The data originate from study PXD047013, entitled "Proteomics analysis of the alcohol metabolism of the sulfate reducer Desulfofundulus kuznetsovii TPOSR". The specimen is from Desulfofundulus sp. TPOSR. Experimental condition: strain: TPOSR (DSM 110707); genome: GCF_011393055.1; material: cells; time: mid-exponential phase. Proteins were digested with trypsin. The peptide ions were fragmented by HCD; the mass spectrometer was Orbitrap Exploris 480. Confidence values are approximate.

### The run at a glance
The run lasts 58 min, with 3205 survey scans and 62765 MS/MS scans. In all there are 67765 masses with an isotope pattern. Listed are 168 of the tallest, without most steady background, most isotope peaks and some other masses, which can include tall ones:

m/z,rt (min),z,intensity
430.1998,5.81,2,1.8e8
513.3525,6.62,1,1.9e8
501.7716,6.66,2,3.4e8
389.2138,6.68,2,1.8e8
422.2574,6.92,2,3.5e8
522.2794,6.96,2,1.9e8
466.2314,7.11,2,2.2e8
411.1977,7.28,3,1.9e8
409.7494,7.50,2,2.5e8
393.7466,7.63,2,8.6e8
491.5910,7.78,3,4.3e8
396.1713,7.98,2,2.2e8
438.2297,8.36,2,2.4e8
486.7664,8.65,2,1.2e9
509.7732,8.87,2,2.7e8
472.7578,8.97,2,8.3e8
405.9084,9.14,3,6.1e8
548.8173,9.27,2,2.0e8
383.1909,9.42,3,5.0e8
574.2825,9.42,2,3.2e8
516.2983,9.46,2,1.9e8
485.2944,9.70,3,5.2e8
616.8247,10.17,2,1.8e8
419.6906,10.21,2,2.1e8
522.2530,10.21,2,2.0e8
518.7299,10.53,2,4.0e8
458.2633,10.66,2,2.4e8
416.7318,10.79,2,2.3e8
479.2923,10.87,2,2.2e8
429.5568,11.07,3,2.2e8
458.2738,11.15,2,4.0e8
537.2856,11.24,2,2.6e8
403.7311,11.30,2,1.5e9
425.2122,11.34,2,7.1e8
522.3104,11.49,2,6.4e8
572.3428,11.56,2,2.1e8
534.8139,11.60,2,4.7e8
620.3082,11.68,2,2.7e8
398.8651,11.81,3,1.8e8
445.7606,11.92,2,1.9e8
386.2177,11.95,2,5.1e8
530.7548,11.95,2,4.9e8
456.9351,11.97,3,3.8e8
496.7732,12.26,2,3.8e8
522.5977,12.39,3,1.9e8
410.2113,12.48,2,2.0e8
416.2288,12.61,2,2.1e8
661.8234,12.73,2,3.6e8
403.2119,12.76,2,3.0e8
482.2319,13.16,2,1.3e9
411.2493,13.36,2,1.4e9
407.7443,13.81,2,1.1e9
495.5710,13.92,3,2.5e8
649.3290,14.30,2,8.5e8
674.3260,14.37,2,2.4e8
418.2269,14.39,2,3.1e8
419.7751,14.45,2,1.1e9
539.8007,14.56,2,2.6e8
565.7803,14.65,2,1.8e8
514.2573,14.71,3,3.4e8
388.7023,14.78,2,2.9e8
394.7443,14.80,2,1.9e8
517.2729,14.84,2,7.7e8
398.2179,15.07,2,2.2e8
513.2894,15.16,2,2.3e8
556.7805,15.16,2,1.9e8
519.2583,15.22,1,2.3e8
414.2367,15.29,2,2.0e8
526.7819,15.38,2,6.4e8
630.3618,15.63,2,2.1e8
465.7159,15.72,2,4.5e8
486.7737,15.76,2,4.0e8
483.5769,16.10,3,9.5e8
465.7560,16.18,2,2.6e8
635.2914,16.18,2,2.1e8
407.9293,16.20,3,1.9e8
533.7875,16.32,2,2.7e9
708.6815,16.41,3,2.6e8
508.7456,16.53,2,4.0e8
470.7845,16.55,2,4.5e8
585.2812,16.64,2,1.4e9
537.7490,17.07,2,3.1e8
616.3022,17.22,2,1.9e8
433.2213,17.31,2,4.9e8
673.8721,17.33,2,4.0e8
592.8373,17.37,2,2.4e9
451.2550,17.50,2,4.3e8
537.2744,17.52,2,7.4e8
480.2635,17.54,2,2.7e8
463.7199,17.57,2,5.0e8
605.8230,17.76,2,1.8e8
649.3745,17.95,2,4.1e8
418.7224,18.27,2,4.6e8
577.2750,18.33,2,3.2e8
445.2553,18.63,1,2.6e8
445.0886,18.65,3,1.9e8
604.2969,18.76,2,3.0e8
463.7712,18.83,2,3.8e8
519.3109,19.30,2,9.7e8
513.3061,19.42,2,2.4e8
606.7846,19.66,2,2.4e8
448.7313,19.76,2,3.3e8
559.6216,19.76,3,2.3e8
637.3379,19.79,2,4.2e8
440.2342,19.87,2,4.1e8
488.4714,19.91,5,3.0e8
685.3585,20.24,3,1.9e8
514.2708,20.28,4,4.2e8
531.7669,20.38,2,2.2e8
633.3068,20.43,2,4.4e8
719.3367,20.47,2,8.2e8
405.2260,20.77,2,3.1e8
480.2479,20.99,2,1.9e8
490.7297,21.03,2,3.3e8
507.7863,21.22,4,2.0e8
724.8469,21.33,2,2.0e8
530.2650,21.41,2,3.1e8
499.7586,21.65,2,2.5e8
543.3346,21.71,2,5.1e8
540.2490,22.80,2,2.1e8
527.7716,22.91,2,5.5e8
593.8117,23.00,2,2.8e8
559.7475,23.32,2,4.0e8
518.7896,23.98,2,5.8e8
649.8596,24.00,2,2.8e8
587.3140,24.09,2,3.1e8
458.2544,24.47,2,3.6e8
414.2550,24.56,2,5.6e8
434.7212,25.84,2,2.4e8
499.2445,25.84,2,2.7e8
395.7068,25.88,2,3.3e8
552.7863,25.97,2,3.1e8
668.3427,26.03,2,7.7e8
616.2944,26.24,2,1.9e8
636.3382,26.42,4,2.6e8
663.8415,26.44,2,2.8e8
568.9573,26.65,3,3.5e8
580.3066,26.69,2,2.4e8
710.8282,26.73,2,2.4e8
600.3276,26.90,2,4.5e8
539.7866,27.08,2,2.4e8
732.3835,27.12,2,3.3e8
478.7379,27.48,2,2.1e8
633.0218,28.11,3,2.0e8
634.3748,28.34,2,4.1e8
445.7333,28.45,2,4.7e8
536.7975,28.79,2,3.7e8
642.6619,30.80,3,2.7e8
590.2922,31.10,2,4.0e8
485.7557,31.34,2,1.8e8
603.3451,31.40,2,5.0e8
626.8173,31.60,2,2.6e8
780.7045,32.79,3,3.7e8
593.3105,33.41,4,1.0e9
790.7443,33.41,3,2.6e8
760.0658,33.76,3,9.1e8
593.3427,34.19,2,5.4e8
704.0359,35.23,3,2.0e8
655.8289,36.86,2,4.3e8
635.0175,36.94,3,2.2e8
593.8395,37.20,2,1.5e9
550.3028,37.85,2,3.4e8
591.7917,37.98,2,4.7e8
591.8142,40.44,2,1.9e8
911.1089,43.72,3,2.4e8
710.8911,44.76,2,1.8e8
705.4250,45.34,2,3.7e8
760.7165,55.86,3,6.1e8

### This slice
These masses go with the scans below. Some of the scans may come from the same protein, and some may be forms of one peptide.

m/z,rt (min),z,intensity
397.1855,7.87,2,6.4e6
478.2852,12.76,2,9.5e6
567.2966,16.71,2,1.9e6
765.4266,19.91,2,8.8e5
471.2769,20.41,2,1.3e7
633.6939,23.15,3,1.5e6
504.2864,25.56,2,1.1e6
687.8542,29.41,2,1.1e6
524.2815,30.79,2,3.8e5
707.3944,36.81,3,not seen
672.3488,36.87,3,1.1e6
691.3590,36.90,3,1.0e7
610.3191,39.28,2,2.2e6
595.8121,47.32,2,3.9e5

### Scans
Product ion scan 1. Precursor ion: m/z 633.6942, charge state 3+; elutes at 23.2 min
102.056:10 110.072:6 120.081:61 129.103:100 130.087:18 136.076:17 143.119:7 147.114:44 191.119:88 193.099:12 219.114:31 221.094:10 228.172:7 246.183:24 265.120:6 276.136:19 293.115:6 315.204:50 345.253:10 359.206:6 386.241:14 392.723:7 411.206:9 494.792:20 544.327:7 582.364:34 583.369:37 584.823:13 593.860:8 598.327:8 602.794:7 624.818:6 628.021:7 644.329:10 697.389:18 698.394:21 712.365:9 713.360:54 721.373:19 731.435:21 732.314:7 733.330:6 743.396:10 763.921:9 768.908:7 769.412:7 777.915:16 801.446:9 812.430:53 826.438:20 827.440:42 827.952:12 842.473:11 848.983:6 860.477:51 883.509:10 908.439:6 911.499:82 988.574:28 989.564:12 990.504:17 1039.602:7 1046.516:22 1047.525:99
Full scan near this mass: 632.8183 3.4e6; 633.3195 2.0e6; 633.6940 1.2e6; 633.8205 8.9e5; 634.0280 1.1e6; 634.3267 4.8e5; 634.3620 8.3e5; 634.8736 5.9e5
Identified fragments:
* 147.114 = y1+ +K
* 246.183 = y2+ +V
* 345.253 = y3+ +V
* 731.435 = y7+
* 860.477 = y8+ +E
* 988.574 = y9+ +K
* 494.792 = y9++
* 544.327 = y10++ +V
* 593.860 = y11++ +V
* 713.360 = b6+
* 812.430 = b7+ +V
* 911.499 = b8+ +V
* 1039.602 = b9+ +K
* 584.823 = b10++ +E
* 721.373 = b13++ +GDT
* 777.915 = b14++ +I
* 827.440 = b15++ +V
* 129.103 = y1-H2O+
* 130.087 = y1-NH3+
* 228.172 = y2-H2O+
* 842.473 = y8-H2O+
* 712.365 = b13-H2O++
* 768.908 = b14-H2O++
* 883.509 = a8+
* 628.021 = precursor-NH3+++
* 102.056 = Imm-E
* 769.412 = b14-H2O++ iso1
Possible identities:
1. VNRVEDVVKEGDTIVVK (very high)

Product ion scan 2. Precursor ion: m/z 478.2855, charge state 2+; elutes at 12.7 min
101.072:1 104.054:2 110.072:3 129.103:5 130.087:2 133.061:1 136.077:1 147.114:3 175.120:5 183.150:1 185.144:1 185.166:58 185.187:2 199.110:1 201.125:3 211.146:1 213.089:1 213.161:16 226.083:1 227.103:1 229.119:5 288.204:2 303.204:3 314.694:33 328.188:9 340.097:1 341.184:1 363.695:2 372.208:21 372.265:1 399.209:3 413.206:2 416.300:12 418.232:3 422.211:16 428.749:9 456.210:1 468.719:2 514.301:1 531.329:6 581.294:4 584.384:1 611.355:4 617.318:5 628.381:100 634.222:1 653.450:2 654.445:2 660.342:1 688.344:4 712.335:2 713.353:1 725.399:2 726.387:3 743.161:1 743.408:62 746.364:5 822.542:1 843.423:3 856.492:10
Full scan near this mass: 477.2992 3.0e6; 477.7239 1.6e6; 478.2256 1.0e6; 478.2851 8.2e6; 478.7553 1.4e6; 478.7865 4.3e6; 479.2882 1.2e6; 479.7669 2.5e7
Identified fragments:
* 175.120 = y1+ +R
* 288.204 = y2+ +I
* 416.300 = y3+ +K
* 531.329 = y4+ +D
* 628.381 = y5+ +P
* 314.694 = y5++
* 743.408 = y6+ +D
* 372.208 = y6++
* 856.492 = y7+ +I
* 428.749 = y7++
* 213.161 = b2+ +VI
* 328.188 = b3+ +D
* 514.301 = y4-NH3+
* 611.355 = y5-NH3+
* 725.399 = y6-H2O+
* 726.387 = y6-NH3+
* 363.695 = y6-NH3++
* 185.166 = a2+
* 201.125 = internal-ID-CO
* 213.089 = internal-DP
* 229.119 = internal-ID
* 341.184 = internal-PDK
* 456.210 = internal-DPDK
Possible identities:
1. VIDPDKIR (very high)

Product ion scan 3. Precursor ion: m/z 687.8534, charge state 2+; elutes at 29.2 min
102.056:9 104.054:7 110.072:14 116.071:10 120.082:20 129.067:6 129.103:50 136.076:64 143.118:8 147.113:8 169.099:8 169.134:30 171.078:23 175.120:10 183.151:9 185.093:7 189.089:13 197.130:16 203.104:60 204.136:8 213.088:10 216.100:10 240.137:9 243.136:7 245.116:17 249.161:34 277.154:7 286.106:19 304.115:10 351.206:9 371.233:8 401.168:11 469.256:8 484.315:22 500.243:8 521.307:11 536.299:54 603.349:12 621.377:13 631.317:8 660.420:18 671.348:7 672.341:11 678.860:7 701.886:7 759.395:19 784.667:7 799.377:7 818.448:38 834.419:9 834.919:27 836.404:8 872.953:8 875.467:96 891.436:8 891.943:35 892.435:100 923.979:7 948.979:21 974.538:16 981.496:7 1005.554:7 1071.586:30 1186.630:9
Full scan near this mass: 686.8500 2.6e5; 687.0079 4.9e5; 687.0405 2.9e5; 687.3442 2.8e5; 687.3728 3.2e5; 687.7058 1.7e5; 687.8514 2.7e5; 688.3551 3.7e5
Identified fragments:
* 147.113 = y1+ +K
* 204.136 = y2+ +G
* 351.206 = y3+ +F
* 521.307 = y5+ +GL
* 818.448 = y8+ +PAE
* 875.467 = y9+ +G
* 974.538 = y10+ +V
* 1071.586 = y11+ +P
* 536.299 = y11++
* 1186.630 = y12+ +D
* 189.089 = b2+ +ST
* 304.115 = b3+ +D
* 401.168 = b4+ +P
* 500.243 = b5+ +V
* 129.103 = y1-H2O+
* 171.078 = b2-H2O+
* 286.106 = b3-H2O+
* 102.056 = Imm-E
* 120.082 = Imm-F
Possible identities:
1. STDPVGPAEGLFGK (very high)

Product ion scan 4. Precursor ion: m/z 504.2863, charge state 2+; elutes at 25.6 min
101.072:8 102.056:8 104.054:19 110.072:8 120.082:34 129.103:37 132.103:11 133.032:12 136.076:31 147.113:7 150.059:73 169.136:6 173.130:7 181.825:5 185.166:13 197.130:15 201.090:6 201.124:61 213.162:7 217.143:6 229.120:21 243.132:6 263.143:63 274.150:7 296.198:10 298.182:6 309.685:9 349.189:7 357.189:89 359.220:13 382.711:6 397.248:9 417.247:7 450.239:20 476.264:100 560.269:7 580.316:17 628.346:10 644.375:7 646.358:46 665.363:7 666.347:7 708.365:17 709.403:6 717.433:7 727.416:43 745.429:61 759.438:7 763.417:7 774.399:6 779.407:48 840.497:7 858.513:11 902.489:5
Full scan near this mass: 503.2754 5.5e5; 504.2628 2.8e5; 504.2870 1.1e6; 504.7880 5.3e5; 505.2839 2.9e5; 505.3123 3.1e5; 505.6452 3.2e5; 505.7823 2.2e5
Identified fragments: none
Possible identities: none found

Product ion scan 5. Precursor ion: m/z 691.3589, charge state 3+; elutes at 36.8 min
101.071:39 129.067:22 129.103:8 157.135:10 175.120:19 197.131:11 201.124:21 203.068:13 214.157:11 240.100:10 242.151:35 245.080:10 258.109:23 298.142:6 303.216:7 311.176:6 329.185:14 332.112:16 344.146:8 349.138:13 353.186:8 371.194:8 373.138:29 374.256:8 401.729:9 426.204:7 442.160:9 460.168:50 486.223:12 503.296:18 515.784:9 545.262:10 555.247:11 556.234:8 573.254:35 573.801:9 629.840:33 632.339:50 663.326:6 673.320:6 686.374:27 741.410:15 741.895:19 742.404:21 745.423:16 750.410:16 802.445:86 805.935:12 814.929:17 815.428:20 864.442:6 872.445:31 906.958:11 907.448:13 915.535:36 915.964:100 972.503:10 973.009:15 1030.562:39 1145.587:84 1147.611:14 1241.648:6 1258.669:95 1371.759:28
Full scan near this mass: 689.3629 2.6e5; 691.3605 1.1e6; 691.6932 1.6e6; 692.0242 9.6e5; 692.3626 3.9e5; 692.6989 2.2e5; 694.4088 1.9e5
Identified fragments:
* 175.120 = y1+ +R
* 303.216 = y2+ +K
* 374.256 = y3+ +A
* 503.296 = y4+ +E
* 632.339 = y5+ +E
* 745.423 = y6+ +I
* 802.445 = y7+ +G
* 401.729 = y7++
* 915.535 = y8+ +L
* 1030.562 = y9+ +D
* 515.784 = y9++
* 1145.587 = y10+ +D
* 1258.669 = y11+ +L
* 629.840 = y11++
* 1371.759 = y12+ +I
* 686.374 = y12++
* 750.410 = y13++ +Q
* 814.929 = y14++ +E
* 872.445 = y15++ +D
* 915.964 = y16++ +S
* 972.503 = y17++ +I
* 129.067 = b2+ +GA
* 242.151 = b3+ +I
* 329.185 = b4+ +S
* 573.254 = b6+ +DE
* 1241.648 = y11-NH3+
* 741.410 = y13-H2O++
* 741.895 = y13-NH3++
* 805.935 = y14-H2O++
* 906.958 = y16-H2O++
* 907.448 = y16-NH3++
* 311.176 = b4-H2O+
* 426.204 = b5-H2O+
* 555.247 = b6-H2O+
* 101.071 = a2+
* 214.157 = a3+
* 545.262 = a6+
* 201.124 = internal-IS
* 203.068 = internal-SD
* 240.100 = internal-EQ-H2O
* 245.080 = internal-DE
* 258.109 = internal-EQ
* 332.112 = internal-SDE
* 344.146 = internal-LDD
* 353.186 = internal-EQI-H2O
* 371.194 = internal-EQI
* 373.138 = internal-DEQ
* 460.168 = internal-SDEQ
* 486.223 = internal-DEQI
* 815.428 = y14++ iso1
* 973.009 = y17++ iso1
Possible identities:
1. GAISDEQILDDLGIEEAKR (very high)

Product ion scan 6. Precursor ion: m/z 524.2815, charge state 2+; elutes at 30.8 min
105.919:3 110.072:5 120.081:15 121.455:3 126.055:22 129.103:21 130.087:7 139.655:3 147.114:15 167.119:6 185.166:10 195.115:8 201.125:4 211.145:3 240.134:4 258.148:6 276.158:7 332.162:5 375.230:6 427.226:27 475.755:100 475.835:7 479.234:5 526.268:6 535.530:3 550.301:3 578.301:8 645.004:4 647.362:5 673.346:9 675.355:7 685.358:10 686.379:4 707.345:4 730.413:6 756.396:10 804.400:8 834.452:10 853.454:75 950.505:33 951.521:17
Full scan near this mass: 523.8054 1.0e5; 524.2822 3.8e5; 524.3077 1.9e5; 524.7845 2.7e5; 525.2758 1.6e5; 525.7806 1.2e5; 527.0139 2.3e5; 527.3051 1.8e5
Identified fragments:
* 147.114 = y1+ +K
* 276.158 = y2+ +E
* 375.230 = y3+ +V
* 685.358 = y5+ +YF
* 756.396 = y6+ +A
* 853.454 = y7+ +P
* 427.226 = y7++
* 950.505 = y8+ +P
* 475.755 = y8++
* 195.115 = b2+ +PP
* 526.268 = b5+ +PAY
* 673.346 = b6+ +F
* 129.103 = y1-H2O+
* 130.087 = y1-NH3+
* 258.148 = y2-H2O+
* 167.119 = a2+
* 332.162 = internal-PAY
* 479.234 = internal-PAYF
* 578.301 = internal-PAYFV
* 675.355 = internal-PPAYFV
* 707.345 = internal-PAYFVE
* 120.081 = Imm-F
Possible identities:
1. PPPAYFVEK (very high)

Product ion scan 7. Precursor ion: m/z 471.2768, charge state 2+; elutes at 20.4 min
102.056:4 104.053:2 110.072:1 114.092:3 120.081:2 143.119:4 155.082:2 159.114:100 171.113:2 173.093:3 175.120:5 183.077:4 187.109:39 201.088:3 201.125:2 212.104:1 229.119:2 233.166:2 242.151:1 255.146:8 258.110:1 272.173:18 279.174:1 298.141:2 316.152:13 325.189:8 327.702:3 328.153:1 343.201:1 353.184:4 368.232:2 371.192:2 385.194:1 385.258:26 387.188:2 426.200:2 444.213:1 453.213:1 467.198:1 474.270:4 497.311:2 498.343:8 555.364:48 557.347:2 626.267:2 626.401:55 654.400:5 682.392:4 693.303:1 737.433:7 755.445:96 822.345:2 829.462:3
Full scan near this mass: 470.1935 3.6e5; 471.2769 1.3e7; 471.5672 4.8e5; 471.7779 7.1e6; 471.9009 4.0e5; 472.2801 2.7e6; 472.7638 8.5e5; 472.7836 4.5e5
Identified fragments:
* 175.120 = y1+ +R
* 272.173 = y2+ +P
* 385.258 = y3+ +L
* 498.343 = y4+ +I
* 555.364 = y5+ +G
* 626.401 = y6+ +A
* 755.445 = y7+ +E
* 187.109 = b2+ +SV
* 316.152 = b3+ +E
* 387.188 = b4+ +A
* 444.213 = b5+ +G
* 255.146 = y2-NH3+
* 368.232 = y3-NH3+
* 737.433 = y7-H2O+
* 298.141 = b3-H2O+
* 426.200 = b5-H2O+
* 159.114 = a2+
* 143.119 = internal-GI-CO
* 171.113 = internal-GI
* 173.093 = internal-EA-CO
* 183.077 = internal-EA-H2O
* 201.088 = internal-EA
* 201.125 = internal-VE-CO
* 229.119 = internal-VE
* 242.151 = internal-AGI
* 258.110 = internal-EAG
* 371.192 = internal-EAGI
* 102.056 = Imm-E
Possible identities:
1. SVEAGILPR (very high)

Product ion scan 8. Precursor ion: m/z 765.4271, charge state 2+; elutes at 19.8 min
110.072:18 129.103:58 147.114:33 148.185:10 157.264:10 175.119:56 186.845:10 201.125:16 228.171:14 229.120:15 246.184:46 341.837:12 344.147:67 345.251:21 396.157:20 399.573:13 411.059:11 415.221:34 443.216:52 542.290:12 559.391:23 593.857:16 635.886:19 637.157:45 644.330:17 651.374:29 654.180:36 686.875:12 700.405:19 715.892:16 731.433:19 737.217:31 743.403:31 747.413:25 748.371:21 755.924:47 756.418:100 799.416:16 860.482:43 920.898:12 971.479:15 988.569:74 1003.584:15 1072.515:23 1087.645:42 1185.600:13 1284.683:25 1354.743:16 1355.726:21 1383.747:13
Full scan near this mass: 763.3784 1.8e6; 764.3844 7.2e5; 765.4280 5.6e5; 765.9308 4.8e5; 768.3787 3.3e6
Against scan 1, the neutral mass is about 369.22 Da lighter. The peaks in common include scan 1's y1+, y2+, y3+, y7+, y8+, y9+ and y11++. Moved by the same mass: that scan's b6+ to 344.147 (b3+ here), b7+ to 443.216 (b4+ here), b8+ to 542.290 (b5+ here).
Identified fragments:
* 147.114 = y1+ +K
* 246.184 = y2+ +V
* 345.251 = y3+ +V
* 559.391 = y5+ +TI
* 731.433 = y7+ +GD
* 860.482 = y8+ +E
* 988.569 = y9+ +K
* 1087.645 = y10+ +V
* 593.857 = y11++ +V
* 651.374 = y12++ +D
* 715.892 = y13++ +E
* 229.120 = b2+ +VE
* 344.147 = b3+ +D
* 443.216 = b4+ +V
* 542.290 = b5+ +V
* 799.416 = b7+ +KE
* 971.479 = b9+ +GD
* 1072.515 = b10+ +T
* 1185.600 = b11+ +I
* 1284.683 = b12+ +V
* 1383.747 = b13+ +V
* 129.103 = y1-H2O+
* 228.171 = y2-H2O+
* 201.125 = a2+
* 415.221 = a4+
* 756.418 = precursor-H2O++
Possible identities:
1. VEDVVKEGDTIVVK (very high)

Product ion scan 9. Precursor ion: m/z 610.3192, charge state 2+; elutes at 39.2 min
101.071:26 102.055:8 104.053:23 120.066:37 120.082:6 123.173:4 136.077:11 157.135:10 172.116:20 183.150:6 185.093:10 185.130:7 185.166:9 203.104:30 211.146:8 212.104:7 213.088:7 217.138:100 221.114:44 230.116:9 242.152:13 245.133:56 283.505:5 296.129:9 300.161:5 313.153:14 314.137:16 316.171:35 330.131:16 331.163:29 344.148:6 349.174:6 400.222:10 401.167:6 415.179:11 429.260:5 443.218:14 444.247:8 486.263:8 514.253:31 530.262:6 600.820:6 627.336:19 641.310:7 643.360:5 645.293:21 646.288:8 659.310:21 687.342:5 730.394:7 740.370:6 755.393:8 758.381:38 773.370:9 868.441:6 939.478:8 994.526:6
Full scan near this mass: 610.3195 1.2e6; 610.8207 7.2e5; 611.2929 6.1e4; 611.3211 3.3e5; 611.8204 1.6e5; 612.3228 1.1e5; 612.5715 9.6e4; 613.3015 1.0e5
Identified fragments:
* 120.066 = y1+ +T
* 221.114 = y2+ +T
* 349.174 = y3+ +Q
* 245.133 = b2+ +ML
* 316.171 = b3+ +A
* 429.260 = b4+ +L
* 659.310 = b6+ +DD
* 758.381 = b7+ +V
* 102.055 = y1-H2O+
* 203.104 = y2-H2O+
* 331.163 = y3-H2O+
* 444.247 = y4-H2O+
* 773.370 = y7-H2O+
* 740.370 = b7-H2O+
* 217.138 = a2+
* 157.135 = internal-LA-CO
* 185.130 = internal-LA
* 212.104 = internal-QT-H2O
* 230.116 = internal-QT
* 242.152 = internal-IQ
* 330.131 = internal-DDV
* 344.148 = internal-LDD
* 443.218 = internal-LDDV
* 101.071 = Imm-Q
* 104.053 = Imm-M
Possible identities:
1. MLALDDVIQTT (very high)

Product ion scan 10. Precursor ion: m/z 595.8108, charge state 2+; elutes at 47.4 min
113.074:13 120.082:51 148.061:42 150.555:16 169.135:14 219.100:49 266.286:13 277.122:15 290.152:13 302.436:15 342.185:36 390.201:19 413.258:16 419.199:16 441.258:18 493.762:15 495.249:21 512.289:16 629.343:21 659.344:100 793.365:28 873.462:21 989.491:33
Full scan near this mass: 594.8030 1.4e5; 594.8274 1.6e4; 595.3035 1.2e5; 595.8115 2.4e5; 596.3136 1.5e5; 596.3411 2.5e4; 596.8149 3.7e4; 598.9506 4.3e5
Identified fragments:
* 148.061 = y1+ +E
* 219.100 = y2+ +A
* 659.344 = y6+
* 290.152 = b3+ +AAF
* 419.199 = b4+ +E
* 629.343 = b6+ +LP
* 873.462 = b8+ +PF
* 277.122 = internal-FE
* 342.185 = internal-PPF
* 512.289 = internal-PPFVA
* 120.082 = Imm-F
Possible identities:
1. AAFELPPFVAE (very high)

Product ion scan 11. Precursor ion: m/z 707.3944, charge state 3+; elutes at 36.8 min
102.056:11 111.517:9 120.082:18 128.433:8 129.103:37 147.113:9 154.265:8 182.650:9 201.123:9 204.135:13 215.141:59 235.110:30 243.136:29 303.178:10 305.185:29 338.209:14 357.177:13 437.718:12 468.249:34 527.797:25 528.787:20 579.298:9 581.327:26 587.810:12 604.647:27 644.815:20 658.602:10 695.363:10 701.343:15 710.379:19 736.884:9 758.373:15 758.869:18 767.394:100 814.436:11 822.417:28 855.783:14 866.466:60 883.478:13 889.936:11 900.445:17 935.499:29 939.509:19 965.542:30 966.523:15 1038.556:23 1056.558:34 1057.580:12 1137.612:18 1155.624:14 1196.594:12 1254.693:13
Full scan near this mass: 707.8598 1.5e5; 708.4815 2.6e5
Identified fragments:
* 147.113 = y1+ +K
* 204.135 = y2+ +G
* 305.185 = y3+ +T
* 468.249 = y4+ +Y
* 581.327 = y5+ +I
* 710.379 = y6+ +E
* 767.394 = y7+ +G
* 866.466 = y8+ +V
* 965.542 = y9+ +V
* 939.509 = y17++
* 243.136 = b2+ +EI
* 1056.558 = b9+
* 528.787 = b9++
* 1155.624 = b10+ +V
* 1254.693 = b11+ +V
* 129.103 = y1-H2O+
* 338.209 = b3-H2O+
* 695.363 = b6-NH3+
* 1038.556 = b9-H2O+
* 1137.612 = b10-H2O+
* 102.056 = a1+
* 215.141 = a2+
* 357.177 = internal-IEN
Possible identities:
1. EIIENITKDVVVGEIYTGK (very high)

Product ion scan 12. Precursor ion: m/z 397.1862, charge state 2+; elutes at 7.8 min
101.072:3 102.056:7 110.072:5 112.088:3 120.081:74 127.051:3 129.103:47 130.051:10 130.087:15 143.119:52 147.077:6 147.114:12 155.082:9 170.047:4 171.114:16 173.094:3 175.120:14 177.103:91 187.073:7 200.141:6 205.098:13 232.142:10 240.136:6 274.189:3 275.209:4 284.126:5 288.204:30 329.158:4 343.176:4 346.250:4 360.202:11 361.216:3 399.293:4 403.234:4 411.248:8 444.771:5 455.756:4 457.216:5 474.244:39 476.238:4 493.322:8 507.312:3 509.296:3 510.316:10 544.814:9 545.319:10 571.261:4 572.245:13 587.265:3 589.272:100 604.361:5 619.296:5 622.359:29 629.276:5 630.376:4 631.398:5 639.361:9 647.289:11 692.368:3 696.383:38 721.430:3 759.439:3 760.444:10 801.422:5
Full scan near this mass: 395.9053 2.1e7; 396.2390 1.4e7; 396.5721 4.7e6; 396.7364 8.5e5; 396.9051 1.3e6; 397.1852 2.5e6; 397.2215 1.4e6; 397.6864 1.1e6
Identified fragments:
* 175.120 = y1+ +R
* 232.142 = y2+ +G
* 360.202 = y3+ +Q
* 474.244 = y4+ +N
* 589.272 = y5+ +D
* 205.098 = b2+ +GF
* 343.176 = y3-NH3+
* 457.216 = y4-NH3+
* 571.261 = y5-H2O+
* 572.245 = y5-NH3+
* 177.103 = a2+
* 101.072 = Imm-Q
* 112.088 = Imm-R-NH3
* 120.081 = Imm-F
Possible identities:
1. GFDNQGR (very high)

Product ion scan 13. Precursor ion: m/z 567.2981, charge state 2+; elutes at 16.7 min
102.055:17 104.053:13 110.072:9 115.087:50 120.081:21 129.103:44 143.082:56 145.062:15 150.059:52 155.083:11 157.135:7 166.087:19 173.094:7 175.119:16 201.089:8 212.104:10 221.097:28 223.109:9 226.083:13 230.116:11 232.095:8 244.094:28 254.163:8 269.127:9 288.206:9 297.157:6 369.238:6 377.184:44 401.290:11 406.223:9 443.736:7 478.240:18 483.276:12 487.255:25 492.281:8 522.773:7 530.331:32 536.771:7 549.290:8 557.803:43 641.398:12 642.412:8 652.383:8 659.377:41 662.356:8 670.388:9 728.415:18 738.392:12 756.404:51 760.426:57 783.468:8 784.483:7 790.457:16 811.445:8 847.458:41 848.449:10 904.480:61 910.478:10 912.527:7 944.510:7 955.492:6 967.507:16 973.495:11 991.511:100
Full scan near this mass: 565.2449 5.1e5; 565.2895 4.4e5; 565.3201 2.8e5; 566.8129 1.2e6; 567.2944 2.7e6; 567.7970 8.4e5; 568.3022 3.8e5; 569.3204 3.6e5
Identified fragments:
* 175.119 = y1+ +R
* 288.206 = y2+ +L
* 401.290 = y3+ +L
* 530.331 = y4+ +E
* 659.377 = y5+ +E
* 760.426 = y6+ +T
* 847.458 = y7+ +S
* 904.480 = y8+ +G
* 991.511 = y9+ +S
* 143.082 = b2+ +AA
* 230.116 = b3+ +S
* 443.736 = y8-H2O++
* 973.495 = y9-H2O+
* 487.255 = y9-H2O++
* 522.773 = y10-H2O++
* 212.104 = b3-H2O+
* 269.127 = b4-H2O+
* 115.087 = a2+
* 145.062 = internal-SG
* 232.095 = internal-SGS
* 102.055 = Imm-E
Possible identities:
1. AASGSTEELLR (very high)

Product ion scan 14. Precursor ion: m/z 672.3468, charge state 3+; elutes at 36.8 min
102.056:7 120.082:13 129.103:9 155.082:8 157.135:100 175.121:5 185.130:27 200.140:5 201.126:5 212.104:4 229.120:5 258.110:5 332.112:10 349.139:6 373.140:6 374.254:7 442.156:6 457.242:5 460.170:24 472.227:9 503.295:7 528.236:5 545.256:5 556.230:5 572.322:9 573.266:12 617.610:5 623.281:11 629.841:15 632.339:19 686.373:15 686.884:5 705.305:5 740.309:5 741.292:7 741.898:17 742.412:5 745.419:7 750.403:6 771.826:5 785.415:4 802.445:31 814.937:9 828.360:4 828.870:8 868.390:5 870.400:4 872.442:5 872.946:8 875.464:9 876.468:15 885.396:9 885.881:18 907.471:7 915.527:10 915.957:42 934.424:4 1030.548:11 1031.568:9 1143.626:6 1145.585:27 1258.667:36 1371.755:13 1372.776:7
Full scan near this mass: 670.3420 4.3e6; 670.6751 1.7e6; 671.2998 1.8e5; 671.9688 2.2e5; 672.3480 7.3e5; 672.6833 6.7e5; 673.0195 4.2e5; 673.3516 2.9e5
Compared with scan 5, the neutral mass is about 57.04 Da lighter. The two peak together, so the shorter may have broken off the longer in the ion source. Recurring here: that scan's y11+, y11++, y12+, y12++, y13++, y14++, y15++ and y16++.
Identified fragments:
* 175.121 = y1+ +R
* 374.254 = y3+ +AK
* 503.295 = y4+ +E
* 632.339 = y5+ +E
* 745.419 = y6+ +I
* 802.445 = y7+ +G
* 915.527 = y8+ +L
* 1030.548 = y9+ +D
* 1145.585 = y10+ +D
* 1258.667 = y11+ +L
* 629.841 = y11++
* 1371.755 = y12+ +I
* 686.373 = y12++
* 750.403 = y13++ +Q
* 814.937 = y14++ +E
* 872.442 = y15++ +D
* 915.957 = y16++ +S
* 185.130 = b2+ +AI
* 785.415 = y7-NH3+
* 741.898 = y13-NH3++
* 157.135 = a2+
* 200.140 = internal-AK
* 229.120 = internal-LD
* 258.110 = internal-EQ
* 332.112 = internal-SDE
* 373.140 = internal-DEQ
* 460.170 = internal-SDEQ
* 102.056 = Imm-E
* 872.946 = y15++ iso1
Possible identities:
1. AISDEQILDDLGIEEAKR (high)

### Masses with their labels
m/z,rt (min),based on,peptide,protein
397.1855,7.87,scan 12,GFDNQGR,pnp
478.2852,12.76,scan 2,VIDPDKIR,pnp
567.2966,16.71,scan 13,AASGSTEELLR,ruvA
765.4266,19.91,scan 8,VEDVVKEGDTIVVK,pnp
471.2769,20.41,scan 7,SVEAGILPR,pnp
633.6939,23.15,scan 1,VNRVEDVVKEGDTIVVK,pnp
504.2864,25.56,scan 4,unknown,-
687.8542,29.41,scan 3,STDPVGPAEGLFGK,speE
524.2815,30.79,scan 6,PPPAYFVEK,acsA
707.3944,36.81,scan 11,EIIENITKDVVVGEIYTGK,pnp
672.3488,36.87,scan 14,AISDEQILDDLGIEEAKR,pnp
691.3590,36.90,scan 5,GAISDEQILDDLGIEEAKR,pnp
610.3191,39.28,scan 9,MLALDDVIQTT,speE
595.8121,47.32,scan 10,AAFELPPFVAE,speE

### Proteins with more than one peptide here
- Scans 1, 2, 5, 7, 8, 11, 12 and 14: 8 peptides of Polyribonucleotide nucleotidyltransferase (pnp, A0A1M6B5I4, Desulfofundulus thermosubterraneus). These scans cover residues 339-347, 368-386, 570-577, 621-639, 676-692 and 695-701 of its 731 residues.
- Scans 3, 9 and 10: 3 peptides of Polyamine aminopropyltransferase (speE, A0A1M6L4E5, Desulfofundulus thermosubterraneus). These scans cover residues 44-54, 156-169 and 262-272 of its 277 residues.